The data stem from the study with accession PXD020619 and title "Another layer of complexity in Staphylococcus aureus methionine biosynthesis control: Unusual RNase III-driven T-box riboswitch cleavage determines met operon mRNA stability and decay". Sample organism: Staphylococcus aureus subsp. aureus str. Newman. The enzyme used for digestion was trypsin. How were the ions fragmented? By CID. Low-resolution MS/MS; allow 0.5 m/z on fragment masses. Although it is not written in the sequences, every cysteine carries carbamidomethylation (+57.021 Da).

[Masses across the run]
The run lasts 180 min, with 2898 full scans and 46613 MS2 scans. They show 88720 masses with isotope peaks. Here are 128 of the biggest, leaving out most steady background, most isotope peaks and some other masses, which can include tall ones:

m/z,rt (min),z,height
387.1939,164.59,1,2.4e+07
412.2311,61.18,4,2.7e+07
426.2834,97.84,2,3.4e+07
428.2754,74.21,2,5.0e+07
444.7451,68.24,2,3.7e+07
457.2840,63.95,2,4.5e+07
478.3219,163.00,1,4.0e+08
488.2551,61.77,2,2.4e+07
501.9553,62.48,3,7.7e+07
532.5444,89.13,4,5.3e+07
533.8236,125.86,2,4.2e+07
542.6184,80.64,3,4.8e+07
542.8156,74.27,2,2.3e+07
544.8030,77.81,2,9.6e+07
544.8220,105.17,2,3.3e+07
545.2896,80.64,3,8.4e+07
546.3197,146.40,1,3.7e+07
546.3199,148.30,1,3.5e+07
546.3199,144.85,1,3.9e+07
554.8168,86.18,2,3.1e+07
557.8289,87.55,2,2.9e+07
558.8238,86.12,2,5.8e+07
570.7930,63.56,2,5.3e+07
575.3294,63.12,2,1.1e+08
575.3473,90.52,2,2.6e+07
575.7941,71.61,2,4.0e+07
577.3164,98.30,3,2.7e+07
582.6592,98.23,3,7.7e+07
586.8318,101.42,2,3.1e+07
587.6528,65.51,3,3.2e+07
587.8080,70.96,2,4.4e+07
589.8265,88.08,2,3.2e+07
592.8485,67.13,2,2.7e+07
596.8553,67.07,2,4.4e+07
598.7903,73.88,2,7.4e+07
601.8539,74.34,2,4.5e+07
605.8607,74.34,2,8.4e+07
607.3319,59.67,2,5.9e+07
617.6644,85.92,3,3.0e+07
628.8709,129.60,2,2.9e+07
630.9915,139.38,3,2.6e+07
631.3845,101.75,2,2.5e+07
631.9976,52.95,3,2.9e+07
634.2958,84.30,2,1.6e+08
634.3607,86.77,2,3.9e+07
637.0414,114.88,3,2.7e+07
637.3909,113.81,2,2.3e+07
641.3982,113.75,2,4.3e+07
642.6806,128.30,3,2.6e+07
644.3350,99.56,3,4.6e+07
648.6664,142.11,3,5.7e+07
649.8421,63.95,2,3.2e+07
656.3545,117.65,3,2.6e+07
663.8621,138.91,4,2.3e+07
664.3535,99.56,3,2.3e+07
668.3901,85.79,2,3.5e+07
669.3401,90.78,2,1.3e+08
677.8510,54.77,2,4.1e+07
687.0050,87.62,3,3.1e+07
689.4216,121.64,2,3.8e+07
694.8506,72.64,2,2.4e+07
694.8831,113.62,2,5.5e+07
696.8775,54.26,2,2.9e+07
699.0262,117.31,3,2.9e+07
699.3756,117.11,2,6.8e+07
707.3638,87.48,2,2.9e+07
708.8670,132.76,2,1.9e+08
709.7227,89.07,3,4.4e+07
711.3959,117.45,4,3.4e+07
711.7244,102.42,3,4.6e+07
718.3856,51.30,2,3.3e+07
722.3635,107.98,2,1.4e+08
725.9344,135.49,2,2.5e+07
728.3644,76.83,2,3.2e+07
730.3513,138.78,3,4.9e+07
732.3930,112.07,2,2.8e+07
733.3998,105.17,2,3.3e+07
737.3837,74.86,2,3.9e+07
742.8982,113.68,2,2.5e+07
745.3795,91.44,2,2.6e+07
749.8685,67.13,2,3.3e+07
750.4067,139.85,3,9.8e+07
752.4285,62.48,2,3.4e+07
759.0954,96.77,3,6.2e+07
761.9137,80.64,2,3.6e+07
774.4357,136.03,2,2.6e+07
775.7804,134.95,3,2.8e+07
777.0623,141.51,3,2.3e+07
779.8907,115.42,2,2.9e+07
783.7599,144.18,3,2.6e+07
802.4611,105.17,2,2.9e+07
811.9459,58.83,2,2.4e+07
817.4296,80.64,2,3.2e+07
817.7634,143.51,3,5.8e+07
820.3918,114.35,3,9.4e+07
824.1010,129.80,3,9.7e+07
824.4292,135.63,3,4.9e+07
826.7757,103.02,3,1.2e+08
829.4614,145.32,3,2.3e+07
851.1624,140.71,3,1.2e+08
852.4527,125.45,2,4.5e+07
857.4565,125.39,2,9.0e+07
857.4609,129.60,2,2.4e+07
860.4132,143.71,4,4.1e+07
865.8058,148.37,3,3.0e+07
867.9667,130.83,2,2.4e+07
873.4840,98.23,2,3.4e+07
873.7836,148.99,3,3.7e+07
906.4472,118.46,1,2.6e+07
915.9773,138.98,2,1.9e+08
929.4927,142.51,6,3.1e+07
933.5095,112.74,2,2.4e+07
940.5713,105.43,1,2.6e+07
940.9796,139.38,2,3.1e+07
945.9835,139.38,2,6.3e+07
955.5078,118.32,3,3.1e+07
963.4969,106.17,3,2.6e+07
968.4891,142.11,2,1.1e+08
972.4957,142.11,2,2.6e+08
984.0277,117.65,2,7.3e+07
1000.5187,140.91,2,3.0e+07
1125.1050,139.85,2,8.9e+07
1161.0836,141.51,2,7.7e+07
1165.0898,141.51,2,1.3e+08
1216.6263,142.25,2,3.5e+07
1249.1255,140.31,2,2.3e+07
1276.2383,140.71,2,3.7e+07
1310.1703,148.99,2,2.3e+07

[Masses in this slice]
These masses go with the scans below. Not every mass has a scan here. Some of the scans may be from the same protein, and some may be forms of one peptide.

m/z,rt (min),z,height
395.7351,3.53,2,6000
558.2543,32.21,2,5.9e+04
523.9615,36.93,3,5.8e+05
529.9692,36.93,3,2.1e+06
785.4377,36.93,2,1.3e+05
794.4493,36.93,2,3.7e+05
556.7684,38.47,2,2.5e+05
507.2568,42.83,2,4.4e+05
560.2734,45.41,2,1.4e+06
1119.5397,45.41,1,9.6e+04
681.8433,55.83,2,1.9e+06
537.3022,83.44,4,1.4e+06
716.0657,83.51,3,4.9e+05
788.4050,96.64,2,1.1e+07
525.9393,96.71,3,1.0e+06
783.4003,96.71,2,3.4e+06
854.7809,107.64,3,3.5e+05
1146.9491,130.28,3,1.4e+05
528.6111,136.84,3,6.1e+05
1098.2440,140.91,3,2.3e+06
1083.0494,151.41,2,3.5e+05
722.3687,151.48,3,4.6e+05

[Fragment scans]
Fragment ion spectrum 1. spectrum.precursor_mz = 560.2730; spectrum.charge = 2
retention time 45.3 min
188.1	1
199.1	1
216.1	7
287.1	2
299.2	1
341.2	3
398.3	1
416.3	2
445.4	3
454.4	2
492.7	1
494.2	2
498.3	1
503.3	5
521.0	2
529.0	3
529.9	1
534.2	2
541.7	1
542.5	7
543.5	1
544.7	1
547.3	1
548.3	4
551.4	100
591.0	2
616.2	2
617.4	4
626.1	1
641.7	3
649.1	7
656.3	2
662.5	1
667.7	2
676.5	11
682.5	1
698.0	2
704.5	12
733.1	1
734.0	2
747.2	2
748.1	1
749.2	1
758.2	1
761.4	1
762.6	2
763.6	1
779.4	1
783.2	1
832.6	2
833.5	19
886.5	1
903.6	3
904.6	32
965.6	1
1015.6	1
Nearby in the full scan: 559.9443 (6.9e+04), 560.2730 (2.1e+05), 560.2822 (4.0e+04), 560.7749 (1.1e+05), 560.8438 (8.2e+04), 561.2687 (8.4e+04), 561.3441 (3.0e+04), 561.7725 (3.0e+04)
Possible sequences:
  NTAESYLGEK[Label:13C(6)15N(2)] (0.99)
Peak assignments: 341.2 -> y3; 617.4 -> y5; 704.5 -> y6; 833.5 -> y7; 904.6 -> y8; 216.1 -> b2; 416.3 -> b4; 503.3 -> b5; 551.4 -> p-H2O++

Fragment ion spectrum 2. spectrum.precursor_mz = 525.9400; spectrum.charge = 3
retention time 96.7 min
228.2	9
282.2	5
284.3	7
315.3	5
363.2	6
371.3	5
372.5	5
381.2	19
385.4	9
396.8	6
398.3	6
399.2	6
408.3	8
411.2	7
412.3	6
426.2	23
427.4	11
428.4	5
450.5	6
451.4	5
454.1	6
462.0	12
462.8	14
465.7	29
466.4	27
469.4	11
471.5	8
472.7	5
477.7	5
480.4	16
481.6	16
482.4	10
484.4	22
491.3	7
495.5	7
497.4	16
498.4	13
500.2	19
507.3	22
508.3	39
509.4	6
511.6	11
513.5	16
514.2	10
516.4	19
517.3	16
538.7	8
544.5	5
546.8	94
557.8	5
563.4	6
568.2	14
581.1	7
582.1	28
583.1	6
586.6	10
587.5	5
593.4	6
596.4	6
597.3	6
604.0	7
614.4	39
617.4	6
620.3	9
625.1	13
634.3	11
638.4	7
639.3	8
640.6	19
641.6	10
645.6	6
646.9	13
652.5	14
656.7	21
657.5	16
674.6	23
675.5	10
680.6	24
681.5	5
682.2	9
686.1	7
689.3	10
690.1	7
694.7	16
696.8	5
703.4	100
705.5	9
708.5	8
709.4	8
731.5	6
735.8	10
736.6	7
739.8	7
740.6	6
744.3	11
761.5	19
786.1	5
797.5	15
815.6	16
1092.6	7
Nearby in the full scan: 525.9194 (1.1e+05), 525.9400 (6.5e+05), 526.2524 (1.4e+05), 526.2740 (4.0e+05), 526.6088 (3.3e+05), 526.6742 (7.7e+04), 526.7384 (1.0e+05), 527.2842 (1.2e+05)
Possible sequences:
  AVITVPAYFNDAER[Label:13C(6)15N(4)] (0.99)
Peak assignments: 500.2 -> y4; 614.4 -> y5; 761.5 -> y6; 381.2 -> y6++; 462.8 -> y7++; 1092.6 -> y9; 546.8 -> y9++; 646.9 -> y11++; 703.4 -> y12++; 284.3 -> b3; 484.4 -> b5; 652.5 -> b7; 815.6 -> b8; 408.3 -> b8++; 597.3 -> y5-NH3; 797.5 -> b8-H2O; 385.4 -> y3 or b4

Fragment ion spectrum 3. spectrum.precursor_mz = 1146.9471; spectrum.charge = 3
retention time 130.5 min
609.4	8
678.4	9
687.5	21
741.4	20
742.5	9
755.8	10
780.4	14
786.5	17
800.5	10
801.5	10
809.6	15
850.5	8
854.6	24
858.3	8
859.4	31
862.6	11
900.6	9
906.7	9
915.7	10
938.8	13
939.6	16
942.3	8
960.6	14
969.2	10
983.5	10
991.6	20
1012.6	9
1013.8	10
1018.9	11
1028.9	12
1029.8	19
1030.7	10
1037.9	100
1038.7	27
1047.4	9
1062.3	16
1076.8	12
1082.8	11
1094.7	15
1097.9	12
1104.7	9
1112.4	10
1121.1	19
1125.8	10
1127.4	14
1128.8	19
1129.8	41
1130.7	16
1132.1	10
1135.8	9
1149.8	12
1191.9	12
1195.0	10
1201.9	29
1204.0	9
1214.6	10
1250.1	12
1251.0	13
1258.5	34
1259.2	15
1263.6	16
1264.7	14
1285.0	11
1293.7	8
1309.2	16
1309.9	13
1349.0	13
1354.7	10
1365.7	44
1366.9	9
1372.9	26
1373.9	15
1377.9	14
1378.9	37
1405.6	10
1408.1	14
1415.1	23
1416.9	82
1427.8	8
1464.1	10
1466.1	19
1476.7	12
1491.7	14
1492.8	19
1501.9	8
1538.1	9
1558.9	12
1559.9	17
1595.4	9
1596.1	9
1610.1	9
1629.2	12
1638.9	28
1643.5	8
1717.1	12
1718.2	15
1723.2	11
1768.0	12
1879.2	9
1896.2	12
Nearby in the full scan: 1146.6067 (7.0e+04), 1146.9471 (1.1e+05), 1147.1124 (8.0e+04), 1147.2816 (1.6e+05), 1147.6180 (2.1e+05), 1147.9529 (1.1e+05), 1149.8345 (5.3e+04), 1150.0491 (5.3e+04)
Possible sequences:
  K[Label:13C(6)15N(2)]DLSGVSQTQISLPFISAGENGPLHLEVNLTR[Label:13C(6)15N(4)] (0.90)
Peak assignments: 741.4 -> y6; 854.6 -> y7; 991.6 -> y8; 1104.7 -> y9; 1201.9 -> y10; 1501.9 -> y13; 1558.9 -> y14; 1717.1 -> y16; 859.4 -> y16++; 1037.9 -> y19++; 1258.5 -> y23++; 1466.1 -> y27++; 1538.1 -> y29++; 1365.7 -> b13; 1464.1 -> b28++; 1354.7 -> y12-H2O; 915.7 -> y17++ or y25+++; 1372.9 -> y12 or y25++; 742.5 -> y6 isotope; 1366.9 -> b13 isotope; 1718.2 -> y16 isotope

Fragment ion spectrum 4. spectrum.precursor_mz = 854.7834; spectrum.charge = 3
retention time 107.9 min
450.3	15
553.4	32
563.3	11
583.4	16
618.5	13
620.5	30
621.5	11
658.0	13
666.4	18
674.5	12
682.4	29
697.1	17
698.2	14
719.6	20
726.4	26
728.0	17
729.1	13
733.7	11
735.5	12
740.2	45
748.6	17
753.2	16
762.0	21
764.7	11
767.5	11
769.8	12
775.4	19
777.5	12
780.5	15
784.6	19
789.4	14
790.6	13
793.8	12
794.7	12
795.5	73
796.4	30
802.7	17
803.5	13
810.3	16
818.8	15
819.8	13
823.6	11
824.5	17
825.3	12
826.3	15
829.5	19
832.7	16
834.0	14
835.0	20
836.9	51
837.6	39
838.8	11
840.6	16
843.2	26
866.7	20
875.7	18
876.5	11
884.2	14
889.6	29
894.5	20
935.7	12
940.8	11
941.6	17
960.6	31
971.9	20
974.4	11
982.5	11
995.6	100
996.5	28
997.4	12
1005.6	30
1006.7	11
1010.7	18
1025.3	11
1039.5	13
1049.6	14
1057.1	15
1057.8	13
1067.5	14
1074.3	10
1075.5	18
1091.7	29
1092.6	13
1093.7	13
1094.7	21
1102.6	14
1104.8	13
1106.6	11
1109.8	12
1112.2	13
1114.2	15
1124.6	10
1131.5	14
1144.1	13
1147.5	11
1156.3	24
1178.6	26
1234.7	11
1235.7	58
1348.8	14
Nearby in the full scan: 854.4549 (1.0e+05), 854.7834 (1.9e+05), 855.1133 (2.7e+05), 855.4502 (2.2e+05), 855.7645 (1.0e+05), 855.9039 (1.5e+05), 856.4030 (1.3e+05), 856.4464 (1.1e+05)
Possible sequences:
  SK[Label:13C(6)15N(2)]IIGIDLGTTNSCVTVLEGDEPK[Label:13C(6)15N(2)] (0.99)
Peak assignments: 553.4 -> y5; 682.4 -> y6; 795.5 -> y7; 894.5 -> y8; 995.6 -> y9; 1094.7 -> y10; 829.5 -> y15++; 1057.1 -> y20++; 450.3 -> b4; 620.5 -> b6; 735.5 -> b7; 784.6 -> b15++; 835.0 -> b16++; 1005.6 -> b19++; 1091.7 -> b21++; 1156.3 -> b22++; 621.5 -> b6 isotope; 796.4 -> y7 isotope; 996.5 -> y9 isotope

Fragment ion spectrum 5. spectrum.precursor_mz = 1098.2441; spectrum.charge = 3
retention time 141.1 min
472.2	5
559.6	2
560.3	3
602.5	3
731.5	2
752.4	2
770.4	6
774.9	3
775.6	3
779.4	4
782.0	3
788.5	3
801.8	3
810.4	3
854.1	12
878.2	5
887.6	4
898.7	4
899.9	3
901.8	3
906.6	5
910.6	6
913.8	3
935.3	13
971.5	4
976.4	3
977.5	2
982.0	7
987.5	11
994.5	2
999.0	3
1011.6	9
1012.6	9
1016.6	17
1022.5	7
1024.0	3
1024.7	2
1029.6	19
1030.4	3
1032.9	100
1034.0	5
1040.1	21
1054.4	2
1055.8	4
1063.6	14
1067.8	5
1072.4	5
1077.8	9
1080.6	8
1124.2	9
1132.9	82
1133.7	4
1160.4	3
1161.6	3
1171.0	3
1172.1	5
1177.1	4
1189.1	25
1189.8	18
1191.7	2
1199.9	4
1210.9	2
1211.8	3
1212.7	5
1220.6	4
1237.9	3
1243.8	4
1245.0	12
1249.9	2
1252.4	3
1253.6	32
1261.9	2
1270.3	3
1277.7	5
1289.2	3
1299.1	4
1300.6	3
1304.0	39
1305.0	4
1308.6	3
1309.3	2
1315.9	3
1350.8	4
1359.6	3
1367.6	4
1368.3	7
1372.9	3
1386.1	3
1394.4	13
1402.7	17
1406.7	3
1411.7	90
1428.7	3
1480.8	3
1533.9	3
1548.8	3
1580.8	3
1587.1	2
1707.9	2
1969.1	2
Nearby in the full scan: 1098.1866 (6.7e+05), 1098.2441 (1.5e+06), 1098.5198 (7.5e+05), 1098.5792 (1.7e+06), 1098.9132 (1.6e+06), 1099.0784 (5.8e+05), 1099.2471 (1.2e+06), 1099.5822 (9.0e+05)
Possible sequences:
  DLSGVSQTQISLPFISAGENGPLHLEVNLTR (0.99)
Peak assignments: 602.5 -> y5; 731.5 -> y6; 1191.7 -> y10; 1548.8 -> y14; 810.4 -> y15++; 854.1 -> y16++; 910.6 -> y17++; 1032.9 -> y19++; 1132.9 -> y21++; 1189.1 -> y22++; 1253.6 -> y23++; 1304.0 -> y24++; 1411.7 -> y26++; 472.2 -> b5; 788.5 -> b8; 1029.6 -> b10; 1245.0 -> y23-NH3++; 935.3 -> y26-H2O+++; 770.4 -> b8-H2O; 1011.6 -> b10-H2O; 1012.6 -> b10-NH3; 1308.6 -> b13-H2O; 1016.6 -> y29-H2O+++ or y29-NH3+++; 1080.6 -> y20-NH3++ or y20-H2O++; 1402.7 -> y26-NH3++ or y26-H2O++; 1030.4 -> b10 isotope

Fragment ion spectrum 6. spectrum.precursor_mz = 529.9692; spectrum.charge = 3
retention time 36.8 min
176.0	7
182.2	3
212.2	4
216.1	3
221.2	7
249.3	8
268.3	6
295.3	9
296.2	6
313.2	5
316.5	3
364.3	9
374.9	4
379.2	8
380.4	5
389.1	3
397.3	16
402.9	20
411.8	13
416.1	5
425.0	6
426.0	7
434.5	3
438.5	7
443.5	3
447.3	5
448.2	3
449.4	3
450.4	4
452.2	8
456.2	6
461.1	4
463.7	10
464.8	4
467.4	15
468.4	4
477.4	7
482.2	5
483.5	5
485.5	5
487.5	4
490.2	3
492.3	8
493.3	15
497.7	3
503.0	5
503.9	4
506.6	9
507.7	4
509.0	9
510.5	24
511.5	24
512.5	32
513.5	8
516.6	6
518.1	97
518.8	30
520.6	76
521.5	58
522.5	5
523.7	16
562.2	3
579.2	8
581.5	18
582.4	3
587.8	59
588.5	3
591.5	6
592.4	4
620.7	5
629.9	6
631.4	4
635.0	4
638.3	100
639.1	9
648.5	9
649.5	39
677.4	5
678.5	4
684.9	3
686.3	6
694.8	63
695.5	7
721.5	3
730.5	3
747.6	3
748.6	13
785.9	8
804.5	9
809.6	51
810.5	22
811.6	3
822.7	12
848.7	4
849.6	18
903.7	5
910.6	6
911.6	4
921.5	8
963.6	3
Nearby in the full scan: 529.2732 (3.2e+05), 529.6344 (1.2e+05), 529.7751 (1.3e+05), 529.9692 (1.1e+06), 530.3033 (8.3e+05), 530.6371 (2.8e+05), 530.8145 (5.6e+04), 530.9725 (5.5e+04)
Possible sequences:
  QAITNPNTVQSIK[Label:13C(6)15N(2)]R[Label:13C(6)15N(4)] (0.99)
Peak assignments: 434.5 -> y3; 649.5 -> y5; 748.6 -> y6; 849.6 -> y7; 963.6 -> y8; 587.8 -> y10++; 638.3 -> y11++; 694.8 -> y12++; 313.2 -> b3; 295.3 -> b3-H2O; 397.3 -> b4-NH3; 510.5 -> b5-H2O; 411.8 -> b8-H2O++

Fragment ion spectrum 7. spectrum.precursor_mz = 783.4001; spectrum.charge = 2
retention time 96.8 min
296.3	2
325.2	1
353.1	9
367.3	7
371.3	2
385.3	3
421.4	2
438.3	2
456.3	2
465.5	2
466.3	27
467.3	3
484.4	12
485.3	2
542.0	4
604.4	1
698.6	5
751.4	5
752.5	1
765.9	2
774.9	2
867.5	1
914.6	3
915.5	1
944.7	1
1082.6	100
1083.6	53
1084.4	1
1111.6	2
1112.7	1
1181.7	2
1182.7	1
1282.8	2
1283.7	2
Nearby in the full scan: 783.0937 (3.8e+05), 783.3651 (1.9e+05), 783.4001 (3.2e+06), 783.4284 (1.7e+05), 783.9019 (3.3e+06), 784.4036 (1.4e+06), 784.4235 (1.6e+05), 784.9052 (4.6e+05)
Relative to scan 2, the neutral mass is about 10.01 Da lighter. Shared peaks include that scan's b5. Shifted by that mass, divided by the ion's charge: scan 2's y6 to 751.4, y9 to 1082.6, y9++ to 542.0, y12++ to 698.6.
Possible sequences:
  AVITVPAYFNDAER (0.99)
Peak assignments: 751.4 -> y6; 914.6 -> y7; 1082.6 -> y9; 542.0 -> y9++; 698.6 -> y12++; 385.3 -> b4; 484.4 -> b5; 367.3 -> b4-H2O; 466.3 -> b5-H2O; 485.3 -> b5 isotope; 752.5 -> y6 isotope; 915.5 -> y7 isotope; 1083.6 -> y9 isotope

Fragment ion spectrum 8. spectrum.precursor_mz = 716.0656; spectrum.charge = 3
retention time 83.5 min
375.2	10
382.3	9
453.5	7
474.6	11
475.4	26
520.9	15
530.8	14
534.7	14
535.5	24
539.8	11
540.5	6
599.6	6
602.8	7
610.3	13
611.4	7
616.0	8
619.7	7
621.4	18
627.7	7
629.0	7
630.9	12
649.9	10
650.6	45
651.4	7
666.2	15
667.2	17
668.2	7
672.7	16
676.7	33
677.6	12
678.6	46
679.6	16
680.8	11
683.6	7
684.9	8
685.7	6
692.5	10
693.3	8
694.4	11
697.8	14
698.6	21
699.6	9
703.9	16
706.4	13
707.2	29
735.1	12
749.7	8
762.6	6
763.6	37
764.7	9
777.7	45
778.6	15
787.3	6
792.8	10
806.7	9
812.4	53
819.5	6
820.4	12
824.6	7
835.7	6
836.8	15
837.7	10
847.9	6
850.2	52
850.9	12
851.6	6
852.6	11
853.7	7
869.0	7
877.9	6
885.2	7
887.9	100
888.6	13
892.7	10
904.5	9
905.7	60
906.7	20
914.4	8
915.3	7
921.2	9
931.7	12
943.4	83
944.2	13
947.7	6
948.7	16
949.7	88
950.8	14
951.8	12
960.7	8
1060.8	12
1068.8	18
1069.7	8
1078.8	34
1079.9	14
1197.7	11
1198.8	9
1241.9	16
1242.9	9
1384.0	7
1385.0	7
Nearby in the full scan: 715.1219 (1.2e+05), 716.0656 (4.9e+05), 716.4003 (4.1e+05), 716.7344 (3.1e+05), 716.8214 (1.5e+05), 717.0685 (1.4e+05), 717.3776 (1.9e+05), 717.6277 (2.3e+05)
Possible sequences:
  IIR[Label:13C(6)15N(4)]DGIVQYEGELDTLK[Label:13C(6)15N(2)]R[Label:13C(6)15N(4)] (0.99)
Peak assignments: 535.5 -> y4; 650.6 -> y5; 763.6 -> y6; 892.7 -> y7; 949.7 -> y8; 475.4 -> y8++; 1078.8 -> y9; 1241.9 -> y10; 621.4 -> y10++; 735.1 -> y12++; 820.4 -> y14++; 960.7 -> y16++; 678.6 -> b6; 777.7 -> b7; 905.7 -> b8; 453.5 -> b8++; 1068.8 -> b9; 1197.7 -> b10; 599.6 -> b10++; 1384.0 -> b12; 692.5 -> b12++; 806.7 -> b14++; 931.7 -> y8-H2O; 683.6 -> b12-H2O++; 679.6 -> b6 isotope; 764.7 -> y6 isotope; 778.6 -> b7 isotope; 906.7 -> b8 isotope; 950.8 -> y8 isotope; 1069.7 -> b9 isotope; 1079.9 -> y9 isotope; 1198.8 -> b10 isotope; 1242.9 -> y10 isotope

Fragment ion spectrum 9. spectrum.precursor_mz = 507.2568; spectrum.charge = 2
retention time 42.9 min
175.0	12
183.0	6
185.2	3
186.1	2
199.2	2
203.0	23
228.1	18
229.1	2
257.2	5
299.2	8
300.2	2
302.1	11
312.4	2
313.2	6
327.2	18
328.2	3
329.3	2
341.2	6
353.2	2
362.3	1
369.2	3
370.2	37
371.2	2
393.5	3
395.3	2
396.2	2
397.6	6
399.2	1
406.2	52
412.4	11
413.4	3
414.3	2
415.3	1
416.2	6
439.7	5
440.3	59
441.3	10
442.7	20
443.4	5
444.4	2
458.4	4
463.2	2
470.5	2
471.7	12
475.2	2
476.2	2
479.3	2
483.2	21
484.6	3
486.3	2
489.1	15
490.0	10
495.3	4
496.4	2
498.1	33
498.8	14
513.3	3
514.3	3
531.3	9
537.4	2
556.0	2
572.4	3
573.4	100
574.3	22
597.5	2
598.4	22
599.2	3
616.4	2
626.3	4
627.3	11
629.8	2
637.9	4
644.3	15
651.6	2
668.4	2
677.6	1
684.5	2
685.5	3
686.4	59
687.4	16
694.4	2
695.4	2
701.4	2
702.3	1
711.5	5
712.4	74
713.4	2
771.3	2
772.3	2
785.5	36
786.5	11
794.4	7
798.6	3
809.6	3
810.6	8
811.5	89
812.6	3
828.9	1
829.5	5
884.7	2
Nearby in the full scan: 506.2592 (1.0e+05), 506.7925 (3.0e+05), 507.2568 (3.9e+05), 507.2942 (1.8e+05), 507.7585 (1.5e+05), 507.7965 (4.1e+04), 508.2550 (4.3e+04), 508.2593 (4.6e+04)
Possible sequences:
  AMVNDLGQR[Label:13C(6)15N(4)] (0.99)
Peak assignments: 313.2 -> y2; 370.2 -> y3; 483.2 -> y4; 598.4 -> y5; 712.4 -> y6; 811.5 -> y7; 406.2 -> y7++; 471.7 -> y8++; 203.0 -> b2; 302.1 -> b3; 416.2 -> b4; 531.3 -> b5; 644.3 -> b6; 701.4 -> b7; 829.5 -> b8; 794.4 -> y7-NH3; 514.3 -> b5-NH3; 626.3 -> b6-H2O; 627.3 -> b6-NH3; 175.0 -> a2; 498.1 -> p-H2O++; 371.2 -> y3 isotope; 599.2 -> y5 isotope; 713.4 -> y6 isotope; 812.6 -> y7 isotope

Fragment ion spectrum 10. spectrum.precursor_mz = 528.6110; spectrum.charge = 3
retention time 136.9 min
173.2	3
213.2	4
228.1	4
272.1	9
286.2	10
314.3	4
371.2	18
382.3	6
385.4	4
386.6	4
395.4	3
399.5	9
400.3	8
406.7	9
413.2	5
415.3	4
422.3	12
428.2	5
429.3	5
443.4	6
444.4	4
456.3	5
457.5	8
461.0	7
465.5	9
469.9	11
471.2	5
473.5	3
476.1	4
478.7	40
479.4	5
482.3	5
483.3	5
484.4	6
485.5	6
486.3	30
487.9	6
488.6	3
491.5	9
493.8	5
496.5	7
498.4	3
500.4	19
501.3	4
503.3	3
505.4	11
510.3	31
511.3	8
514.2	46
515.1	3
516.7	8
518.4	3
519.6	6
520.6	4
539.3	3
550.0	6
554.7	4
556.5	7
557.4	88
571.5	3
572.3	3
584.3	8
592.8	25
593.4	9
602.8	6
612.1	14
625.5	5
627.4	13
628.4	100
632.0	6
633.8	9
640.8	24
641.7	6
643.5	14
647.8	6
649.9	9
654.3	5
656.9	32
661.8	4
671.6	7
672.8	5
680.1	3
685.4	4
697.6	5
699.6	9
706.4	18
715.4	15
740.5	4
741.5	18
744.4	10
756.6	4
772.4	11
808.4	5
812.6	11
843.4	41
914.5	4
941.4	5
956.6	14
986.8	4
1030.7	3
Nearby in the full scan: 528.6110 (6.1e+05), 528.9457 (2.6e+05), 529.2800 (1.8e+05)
Possible sequences:
  GDVQGSVEALAASLMK[Label:13C(6)15N(2)] (0.99)
Peak assignments: 286.2 -> y2; 486.3 -> y4; 557.4 -> y5; 628.4 -> y6; 741.5 -> y7; 371.2 -> y7++; 812.6 -> y8; 406.7 -> y8++; 592.8 -> y12++; 656.9 -> y13++; 173.2 -> b2; 272.1 -> b3; 643.5 -> b7; 772.4 -> b8; 843.4 -> b9; 422.3 -> b9++; 956.6 -> b10; 478.7 -> b10++; 514.2 -> b11++; 649.9 -> b14++; 715.4 -> b15++; 469.9 -> b10-H2O++; 505.4 -> b11-H2O++; 706.4 -> y14++ or b15-H2O++

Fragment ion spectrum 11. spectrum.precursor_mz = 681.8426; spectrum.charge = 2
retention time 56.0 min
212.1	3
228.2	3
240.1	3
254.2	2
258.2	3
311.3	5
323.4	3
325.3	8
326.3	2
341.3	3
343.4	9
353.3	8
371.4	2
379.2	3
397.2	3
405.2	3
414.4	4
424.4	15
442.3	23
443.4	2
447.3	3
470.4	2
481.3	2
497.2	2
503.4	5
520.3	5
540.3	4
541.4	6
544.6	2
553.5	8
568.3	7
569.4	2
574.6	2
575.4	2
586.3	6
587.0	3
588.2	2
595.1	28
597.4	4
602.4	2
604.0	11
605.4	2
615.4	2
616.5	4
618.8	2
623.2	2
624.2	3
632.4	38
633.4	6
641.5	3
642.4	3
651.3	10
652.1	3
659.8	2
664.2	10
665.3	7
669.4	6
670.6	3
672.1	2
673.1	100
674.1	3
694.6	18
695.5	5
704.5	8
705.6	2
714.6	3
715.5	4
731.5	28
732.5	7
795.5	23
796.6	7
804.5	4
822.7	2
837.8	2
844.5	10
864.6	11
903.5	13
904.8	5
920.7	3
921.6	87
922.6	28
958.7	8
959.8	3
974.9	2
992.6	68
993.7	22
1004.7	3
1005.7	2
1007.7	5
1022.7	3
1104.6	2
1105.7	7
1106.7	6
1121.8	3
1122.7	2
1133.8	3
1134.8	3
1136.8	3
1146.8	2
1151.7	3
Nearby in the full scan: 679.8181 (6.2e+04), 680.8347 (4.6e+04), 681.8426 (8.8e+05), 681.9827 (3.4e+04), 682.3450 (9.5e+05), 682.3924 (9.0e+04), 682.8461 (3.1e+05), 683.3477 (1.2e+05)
Possible sequences:
  VGTIAGCYVTEGK[Label:13C(6)15N(2)] (0.99)
Peak assignments: 341.3 -> y3; 541.4 -> y5; 704.5 -> y6; 864.6 -> y7; 992.6 -> y9; 1105.7 -> y10; 553.5 -> y10++; 604.0 -> y11++; 632.4 -> y12++; 258.2 -> b3; 1022.7 -> b10; 1151.7 -> b11; 323.4 -> y3-H2O; 595.1 -> y11-H2O++; 353.3 -> b4-H2O; 641.5 -> b7-H2O; 804.5 -> b8-H2O; 1004.7 -> b10-H2O; 343.4 -> a4; 414.4 -> a5; 424.4 -> b5-H2O or y4-H2O; 442.3 -> y4 or b5; 903.5 -> b9-H2O or y8-H2O; 921.6 -> y8 or b9; 673.1 -> p-H2O++; 705.6 -> y6 isotope; 993.7 -> y9 isotope; 1005.7 -> b10-H2O isotope; 1106.7 -> y10 isotope

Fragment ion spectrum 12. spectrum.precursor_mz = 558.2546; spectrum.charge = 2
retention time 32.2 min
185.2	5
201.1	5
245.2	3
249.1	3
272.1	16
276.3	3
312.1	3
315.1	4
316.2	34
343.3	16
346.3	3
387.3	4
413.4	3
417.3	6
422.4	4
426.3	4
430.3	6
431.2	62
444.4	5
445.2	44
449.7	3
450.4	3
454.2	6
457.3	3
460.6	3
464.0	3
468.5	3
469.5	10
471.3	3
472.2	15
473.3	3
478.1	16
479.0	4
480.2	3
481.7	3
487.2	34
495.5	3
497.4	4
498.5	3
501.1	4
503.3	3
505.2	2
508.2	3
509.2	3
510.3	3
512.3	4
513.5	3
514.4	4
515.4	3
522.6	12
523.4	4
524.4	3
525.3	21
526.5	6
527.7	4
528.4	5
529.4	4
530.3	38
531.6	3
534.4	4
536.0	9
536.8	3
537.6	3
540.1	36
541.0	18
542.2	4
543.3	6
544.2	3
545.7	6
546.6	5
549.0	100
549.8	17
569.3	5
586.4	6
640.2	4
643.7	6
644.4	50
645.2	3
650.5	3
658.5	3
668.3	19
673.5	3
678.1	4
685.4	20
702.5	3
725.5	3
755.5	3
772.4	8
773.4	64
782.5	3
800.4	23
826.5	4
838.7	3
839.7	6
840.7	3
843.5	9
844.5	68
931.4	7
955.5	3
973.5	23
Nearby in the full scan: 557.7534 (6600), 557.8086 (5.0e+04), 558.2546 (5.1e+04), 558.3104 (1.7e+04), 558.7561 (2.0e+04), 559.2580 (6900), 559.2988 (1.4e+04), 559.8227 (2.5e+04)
Possible sequences:
  AAEAENVDMR[Label:13C(6)15N(4)] (0.99)
Peak assignments: 185.2 -> y1; 316.2 -> y2; 431.2 -> y3; 530.3 -> y4; 644.4 -> y5; 773.4 -> y6; 844.5 -> y7; 973.5 -> y8; 487.2 -> y8++; 272.1 -> b3; 343.3 -> b4; 472.2 -> b5; 685.4 -> b7; 800.4 -> b8; 931.4 -> b9; 512.3 -> y4-H2O; 454.2 -> b5-H2O; 569.3 -> b6-NH3; 668.3 -> b7-NH3; 549.0 -> p-H2O++; 473.3 -> b5 isotope; 645.2 -> y5 isotope

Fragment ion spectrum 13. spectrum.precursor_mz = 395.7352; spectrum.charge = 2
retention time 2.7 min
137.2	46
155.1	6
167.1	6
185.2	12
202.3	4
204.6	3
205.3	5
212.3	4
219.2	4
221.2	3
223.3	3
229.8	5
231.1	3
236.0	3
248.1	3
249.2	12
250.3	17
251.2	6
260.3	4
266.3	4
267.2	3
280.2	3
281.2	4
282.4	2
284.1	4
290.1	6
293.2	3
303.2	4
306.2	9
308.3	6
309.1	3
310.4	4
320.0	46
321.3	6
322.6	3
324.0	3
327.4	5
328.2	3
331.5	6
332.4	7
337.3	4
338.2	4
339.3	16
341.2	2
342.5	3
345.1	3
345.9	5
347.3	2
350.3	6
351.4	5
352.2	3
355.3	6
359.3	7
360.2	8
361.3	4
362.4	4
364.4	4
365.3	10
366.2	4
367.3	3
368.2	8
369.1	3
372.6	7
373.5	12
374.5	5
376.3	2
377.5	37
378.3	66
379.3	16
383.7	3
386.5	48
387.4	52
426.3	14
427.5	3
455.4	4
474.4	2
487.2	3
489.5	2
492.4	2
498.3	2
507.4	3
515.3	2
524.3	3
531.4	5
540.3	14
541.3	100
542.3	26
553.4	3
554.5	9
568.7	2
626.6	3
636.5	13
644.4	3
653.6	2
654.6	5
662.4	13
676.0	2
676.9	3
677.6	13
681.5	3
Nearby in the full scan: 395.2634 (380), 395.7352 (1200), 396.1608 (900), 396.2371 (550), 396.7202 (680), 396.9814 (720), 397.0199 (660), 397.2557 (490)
Possible sequences:
  LK[Label:13C(6)15N(2)]DAAEK[Label:13C(6)15N(2)] (0.99)
Peak assignments: 155.1 -> y1; 355.3 -> y3; 426.3 -> y4; 541.3 -> y5; 677.6 -> y6; 339.3 -> y6++; 250.3 -> b2; 365.3 -> b3; 507.4 -> b5; 636.5 -> b6; 137.2 -> y1-H2O; 266.3 -> y2-H2O; 347.3 -> b3-H2O; 386.5 -> p-H2O++; 427.5 -> y4 isotope; 542.3 -> y5 isotope

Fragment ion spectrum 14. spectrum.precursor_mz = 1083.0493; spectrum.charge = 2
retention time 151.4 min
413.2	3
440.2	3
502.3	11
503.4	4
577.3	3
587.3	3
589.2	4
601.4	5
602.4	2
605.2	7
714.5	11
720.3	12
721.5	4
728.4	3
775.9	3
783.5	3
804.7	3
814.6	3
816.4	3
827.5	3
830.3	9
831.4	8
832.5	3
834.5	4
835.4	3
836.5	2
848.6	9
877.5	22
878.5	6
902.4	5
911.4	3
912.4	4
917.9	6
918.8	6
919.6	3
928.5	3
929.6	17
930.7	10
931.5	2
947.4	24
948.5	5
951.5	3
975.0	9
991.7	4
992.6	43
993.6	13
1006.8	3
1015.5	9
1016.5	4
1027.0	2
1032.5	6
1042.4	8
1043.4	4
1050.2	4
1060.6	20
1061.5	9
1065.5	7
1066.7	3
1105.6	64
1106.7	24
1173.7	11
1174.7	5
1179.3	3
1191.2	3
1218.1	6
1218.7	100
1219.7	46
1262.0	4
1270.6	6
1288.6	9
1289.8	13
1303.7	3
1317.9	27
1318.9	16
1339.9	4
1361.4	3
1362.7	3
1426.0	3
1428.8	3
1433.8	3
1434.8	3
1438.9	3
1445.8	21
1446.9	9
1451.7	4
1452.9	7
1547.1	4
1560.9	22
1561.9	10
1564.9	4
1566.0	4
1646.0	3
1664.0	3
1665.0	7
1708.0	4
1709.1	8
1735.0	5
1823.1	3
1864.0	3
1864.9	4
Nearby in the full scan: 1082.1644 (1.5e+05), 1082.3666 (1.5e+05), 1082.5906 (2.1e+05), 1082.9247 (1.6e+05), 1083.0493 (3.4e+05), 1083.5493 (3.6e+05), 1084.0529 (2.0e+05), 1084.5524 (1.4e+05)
Possible sequences:
  LGGDDFDQVIIDYLVAEFK[Label:13C(6)15N(2)] (0.99)
Peak assignments: 502.3 -> y4; 601.4 -> y5; 714.5 -> y6; 877.5 -> y7; 992.6 -> y8; 1105.6 -> y9; 1218.7 -> y10; 1317.9 -> y11; 1445.8 -> y12; 1560.9 -> y13; 1708.0 -> y14; 1823.1 -> y15; 605.2 -> b6; 720.3 -> b7; 848.6 -> b8; 947.4 -> b9; 1060.6 -> b10; 1173.7 -> b11; 1288.6 -> b12; 1451.7 -> b13; 1564.9 -> b14; 1735.0 -> b16; 1864.0 -> b17; 413.2 -> y3-H2O; 1428.8 -> y12-NH3; 440.2 -> b5-H2O; 587.3 -> b6-H2O; 830.3 -> b8-H2O; 1270.6 -> b12-H2O; 1433.8 -> b13-H2O; 577.3 -> a6; 503.4 -> y4 isotope; 602.4 -> y5 isotope; 721.5 -> b7 isotope; 878.5 -> y7 isotope; 948.5 -> b9 isotope; 993.6 -> y8 isotope; 1061.5 -> b10 isotope; 1106.7 -> y9 isotope; 1174.7 -> b11 isotope; 1219.7 -> y10 isotope; 1318.9 -> y11 isotope; 1446.9 -> y12 isotope; 1561.9 -> y13 isotope; 1566.0 -> b14 isotope; 1864.9 -> b17 isotope

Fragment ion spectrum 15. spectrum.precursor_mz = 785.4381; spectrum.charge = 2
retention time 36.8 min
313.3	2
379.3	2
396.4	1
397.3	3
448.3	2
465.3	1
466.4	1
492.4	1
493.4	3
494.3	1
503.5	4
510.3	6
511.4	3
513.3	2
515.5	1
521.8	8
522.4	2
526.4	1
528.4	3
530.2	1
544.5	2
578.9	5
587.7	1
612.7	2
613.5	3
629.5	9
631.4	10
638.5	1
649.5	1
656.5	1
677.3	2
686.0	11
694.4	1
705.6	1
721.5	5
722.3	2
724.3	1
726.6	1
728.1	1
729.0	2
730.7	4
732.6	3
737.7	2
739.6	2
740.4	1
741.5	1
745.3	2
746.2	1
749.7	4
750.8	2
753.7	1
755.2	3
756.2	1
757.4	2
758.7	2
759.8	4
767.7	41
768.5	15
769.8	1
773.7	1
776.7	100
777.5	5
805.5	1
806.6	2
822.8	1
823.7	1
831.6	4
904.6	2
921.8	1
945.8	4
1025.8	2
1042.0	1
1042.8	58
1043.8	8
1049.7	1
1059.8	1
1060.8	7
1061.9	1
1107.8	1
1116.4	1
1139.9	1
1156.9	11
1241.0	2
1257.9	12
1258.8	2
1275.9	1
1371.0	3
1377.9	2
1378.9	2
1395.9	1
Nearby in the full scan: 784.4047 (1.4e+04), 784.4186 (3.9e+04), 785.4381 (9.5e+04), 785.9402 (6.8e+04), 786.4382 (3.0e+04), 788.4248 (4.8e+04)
Against scan 6, the neutral mass is about 18.02 Da lighter. Shared peaks include scan 6's b3. Shifted by that mass, divided by the ion's charge: that scan's y5 to 631.4, y6 to 730.7, y7 to 831.6, y8 to 945.8, y11++ to 629.5.
Possible sequences:
  QAITNPNTVQSIKR (0.99)
Peak assignments: 503.5 -> y4; 631.4 -> y5; 730.7 -> y6; 831.6 -> y7; 945.8 -> y8; 1042.8 -> y9; 1156.9 -> y10; 1257.9 -> y11; 629.5 -> y11++; 1371.0 -> y12; 686.0 -> y12++; 313.3 -> b3; 528.4 -> b5; 613.5 -> y5-H2O; 1025.8 -> y9-NH3; 397.3 -> b4-NH3; 510.3 -> b5-H2O; 776.7 -> p-H2O++; 1043.8 -> y9 isotope; 1258.8 -> y11 isotope

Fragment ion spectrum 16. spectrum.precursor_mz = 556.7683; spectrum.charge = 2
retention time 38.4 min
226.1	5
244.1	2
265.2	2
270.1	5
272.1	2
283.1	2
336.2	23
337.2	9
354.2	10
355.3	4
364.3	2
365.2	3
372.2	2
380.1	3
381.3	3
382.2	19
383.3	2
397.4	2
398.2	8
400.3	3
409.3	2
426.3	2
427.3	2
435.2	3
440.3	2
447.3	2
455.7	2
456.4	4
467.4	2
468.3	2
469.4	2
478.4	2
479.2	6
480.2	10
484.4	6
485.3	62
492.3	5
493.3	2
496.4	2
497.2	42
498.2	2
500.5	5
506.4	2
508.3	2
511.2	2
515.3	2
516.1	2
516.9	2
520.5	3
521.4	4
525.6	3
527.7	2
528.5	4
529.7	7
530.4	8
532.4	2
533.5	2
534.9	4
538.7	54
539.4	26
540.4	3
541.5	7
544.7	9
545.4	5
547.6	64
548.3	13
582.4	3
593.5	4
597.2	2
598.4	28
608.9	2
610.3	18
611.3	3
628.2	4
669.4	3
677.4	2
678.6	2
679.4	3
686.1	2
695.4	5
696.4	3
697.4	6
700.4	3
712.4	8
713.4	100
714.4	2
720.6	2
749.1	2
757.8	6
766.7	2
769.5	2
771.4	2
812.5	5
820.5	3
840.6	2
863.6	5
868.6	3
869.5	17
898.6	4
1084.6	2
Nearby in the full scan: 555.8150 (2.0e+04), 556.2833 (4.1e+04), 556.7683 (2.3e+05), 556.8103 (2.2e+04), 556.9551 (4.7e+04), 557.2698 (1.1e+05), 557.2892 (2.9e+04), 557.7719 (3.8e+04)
Possible sequences:
  ENGVDLSQDK[Label:13C(6)15N(2)] (0.99)
Peak assignments: 270.1 -> y2; 398.2 -> y3; 485.3 -> y4; 598.4 -> y5; 713.4 -> y6; 812.5 -> y7; 869.5 -> y8; 400.3 -> b4; 515.3 -> b5; 381.3 -> y3-NH3; 467.4 -> y4-H2O; 468.3 -> y4-NH3; 695.4 -> y6-H2O; 226.1 -> b2-H2O; 382.2 -> b4-H2O; 497.2 -> b5-H2O; 610.3 -> b6-H2O; 697.4 -> b7-H2O; 547.6 -> p-H2O++; 714.4 -> y6 isotope

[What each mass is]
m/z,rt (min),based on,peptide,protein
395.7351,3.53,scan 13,LK[Label:13C(6)15N(2)]DAAEK[Label:13C(6)15N(2)],dnaK
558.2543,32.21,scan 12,AAEAENVDMR[Label:13C(6)15N(4)],infB
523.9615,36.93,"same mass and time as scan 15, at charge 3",QAITNPNTVQSIKR,dnaK
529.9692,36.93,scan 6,QAITNPNTVQSIK[Label:13C(6)15N(2)]R[Label:13C(6)15N(4)],dnaK
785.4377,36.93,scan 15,QAITNPNTVQSIKR,dnaK
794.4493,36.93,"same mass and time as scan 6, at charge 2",QAITNPNTVQSIK[Label:13C(6)15N(2)]R[Label:13C(6)15N(4)],dnaK
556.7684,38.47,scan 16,ENGVDLSQDK[Label:13C(6)15N(2)],dnaK
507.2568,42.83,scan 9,AMVNDLGQR[Label:13C(6)15N(4)],infB
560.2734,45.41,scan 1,NTAESYLGEK[Label:13C(6)15N(2)],dnaK
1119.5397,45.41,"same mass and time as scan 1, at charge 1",NTAESYLGEK[Label:13C(6)15N(2)],dnaK
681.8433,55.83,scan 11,VGTIAGCYVTEGK[Label:13C(6)15N(2)],infB
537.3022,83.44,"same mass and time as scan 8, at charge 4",IIR[Label:13C(6)15N(4)]DGIVQYEGELDTLK[Label:13C(6)15N(2)]R[Label:13C(6)15N(4)],infB
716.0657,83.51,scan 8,IIR[Label:13C(6)15N(4)]DGIVQYEGELDTLK[Label:13C(6)15N(2)]R[Label:13C(6)15N(4)],infB
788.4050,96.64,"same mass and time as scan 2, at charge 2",AVITVPAYFNDAER[Label:13C(6)15N(4)],dnaK
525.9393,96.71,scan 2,AVITVPAYFNDAER[Label:13C(6)15N(4)],dnaK
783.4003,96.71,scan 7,AVITVPAYFNDAER,dnaK
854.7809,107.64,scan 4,SK[Label:13C(6)15N(2)]IIGIDLGTTNSCVTVLEGDEPK[Label:13C(6)15N(2)],dnaK
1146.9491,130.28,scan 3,K[Label:13C(6)15N(2)]DLSGVSQTQISLPFISAGENGPLHLEVNLTR[Label:13C(6)15N(4)],dnaK
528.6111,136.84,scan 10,GDVQGSVEALAASLMK[Label:13C(6)15N(2)],infB
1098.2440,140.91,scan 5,DLSGVSQTQISLPFISAGENGPLHLEVNLTR,dnaK
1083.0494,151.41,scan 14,LGGDDFDQVIIDYLVAEFK[Label:13C(6)15N(2)],dnaK
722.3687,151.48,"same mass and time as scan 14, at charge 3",LGGDDFDQVIIDYLVAEFK[Label:13C(6)15N(2)],dnaK

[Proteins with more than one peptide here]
- Scans 1, 2, 3, 4, 5, 6, 7, 13, 14, 15 and 16: 9 peptides of Chaperone protein DnaK (dnaK, A6QHC3). These scans cover residues 2-25, 56-69, 99-108, 112-125, 197-215, 217-226, 232-238 and 241-272 of its 610 residues.
- Scans 8, 9, 10, 11 and 12: 5 peptides of Translation initiation factor IF-2 (infB, A6QGG8). These scans cover residues 426-434, 513-528, 575-584, 627-639 and 648-665 of its 705 residues.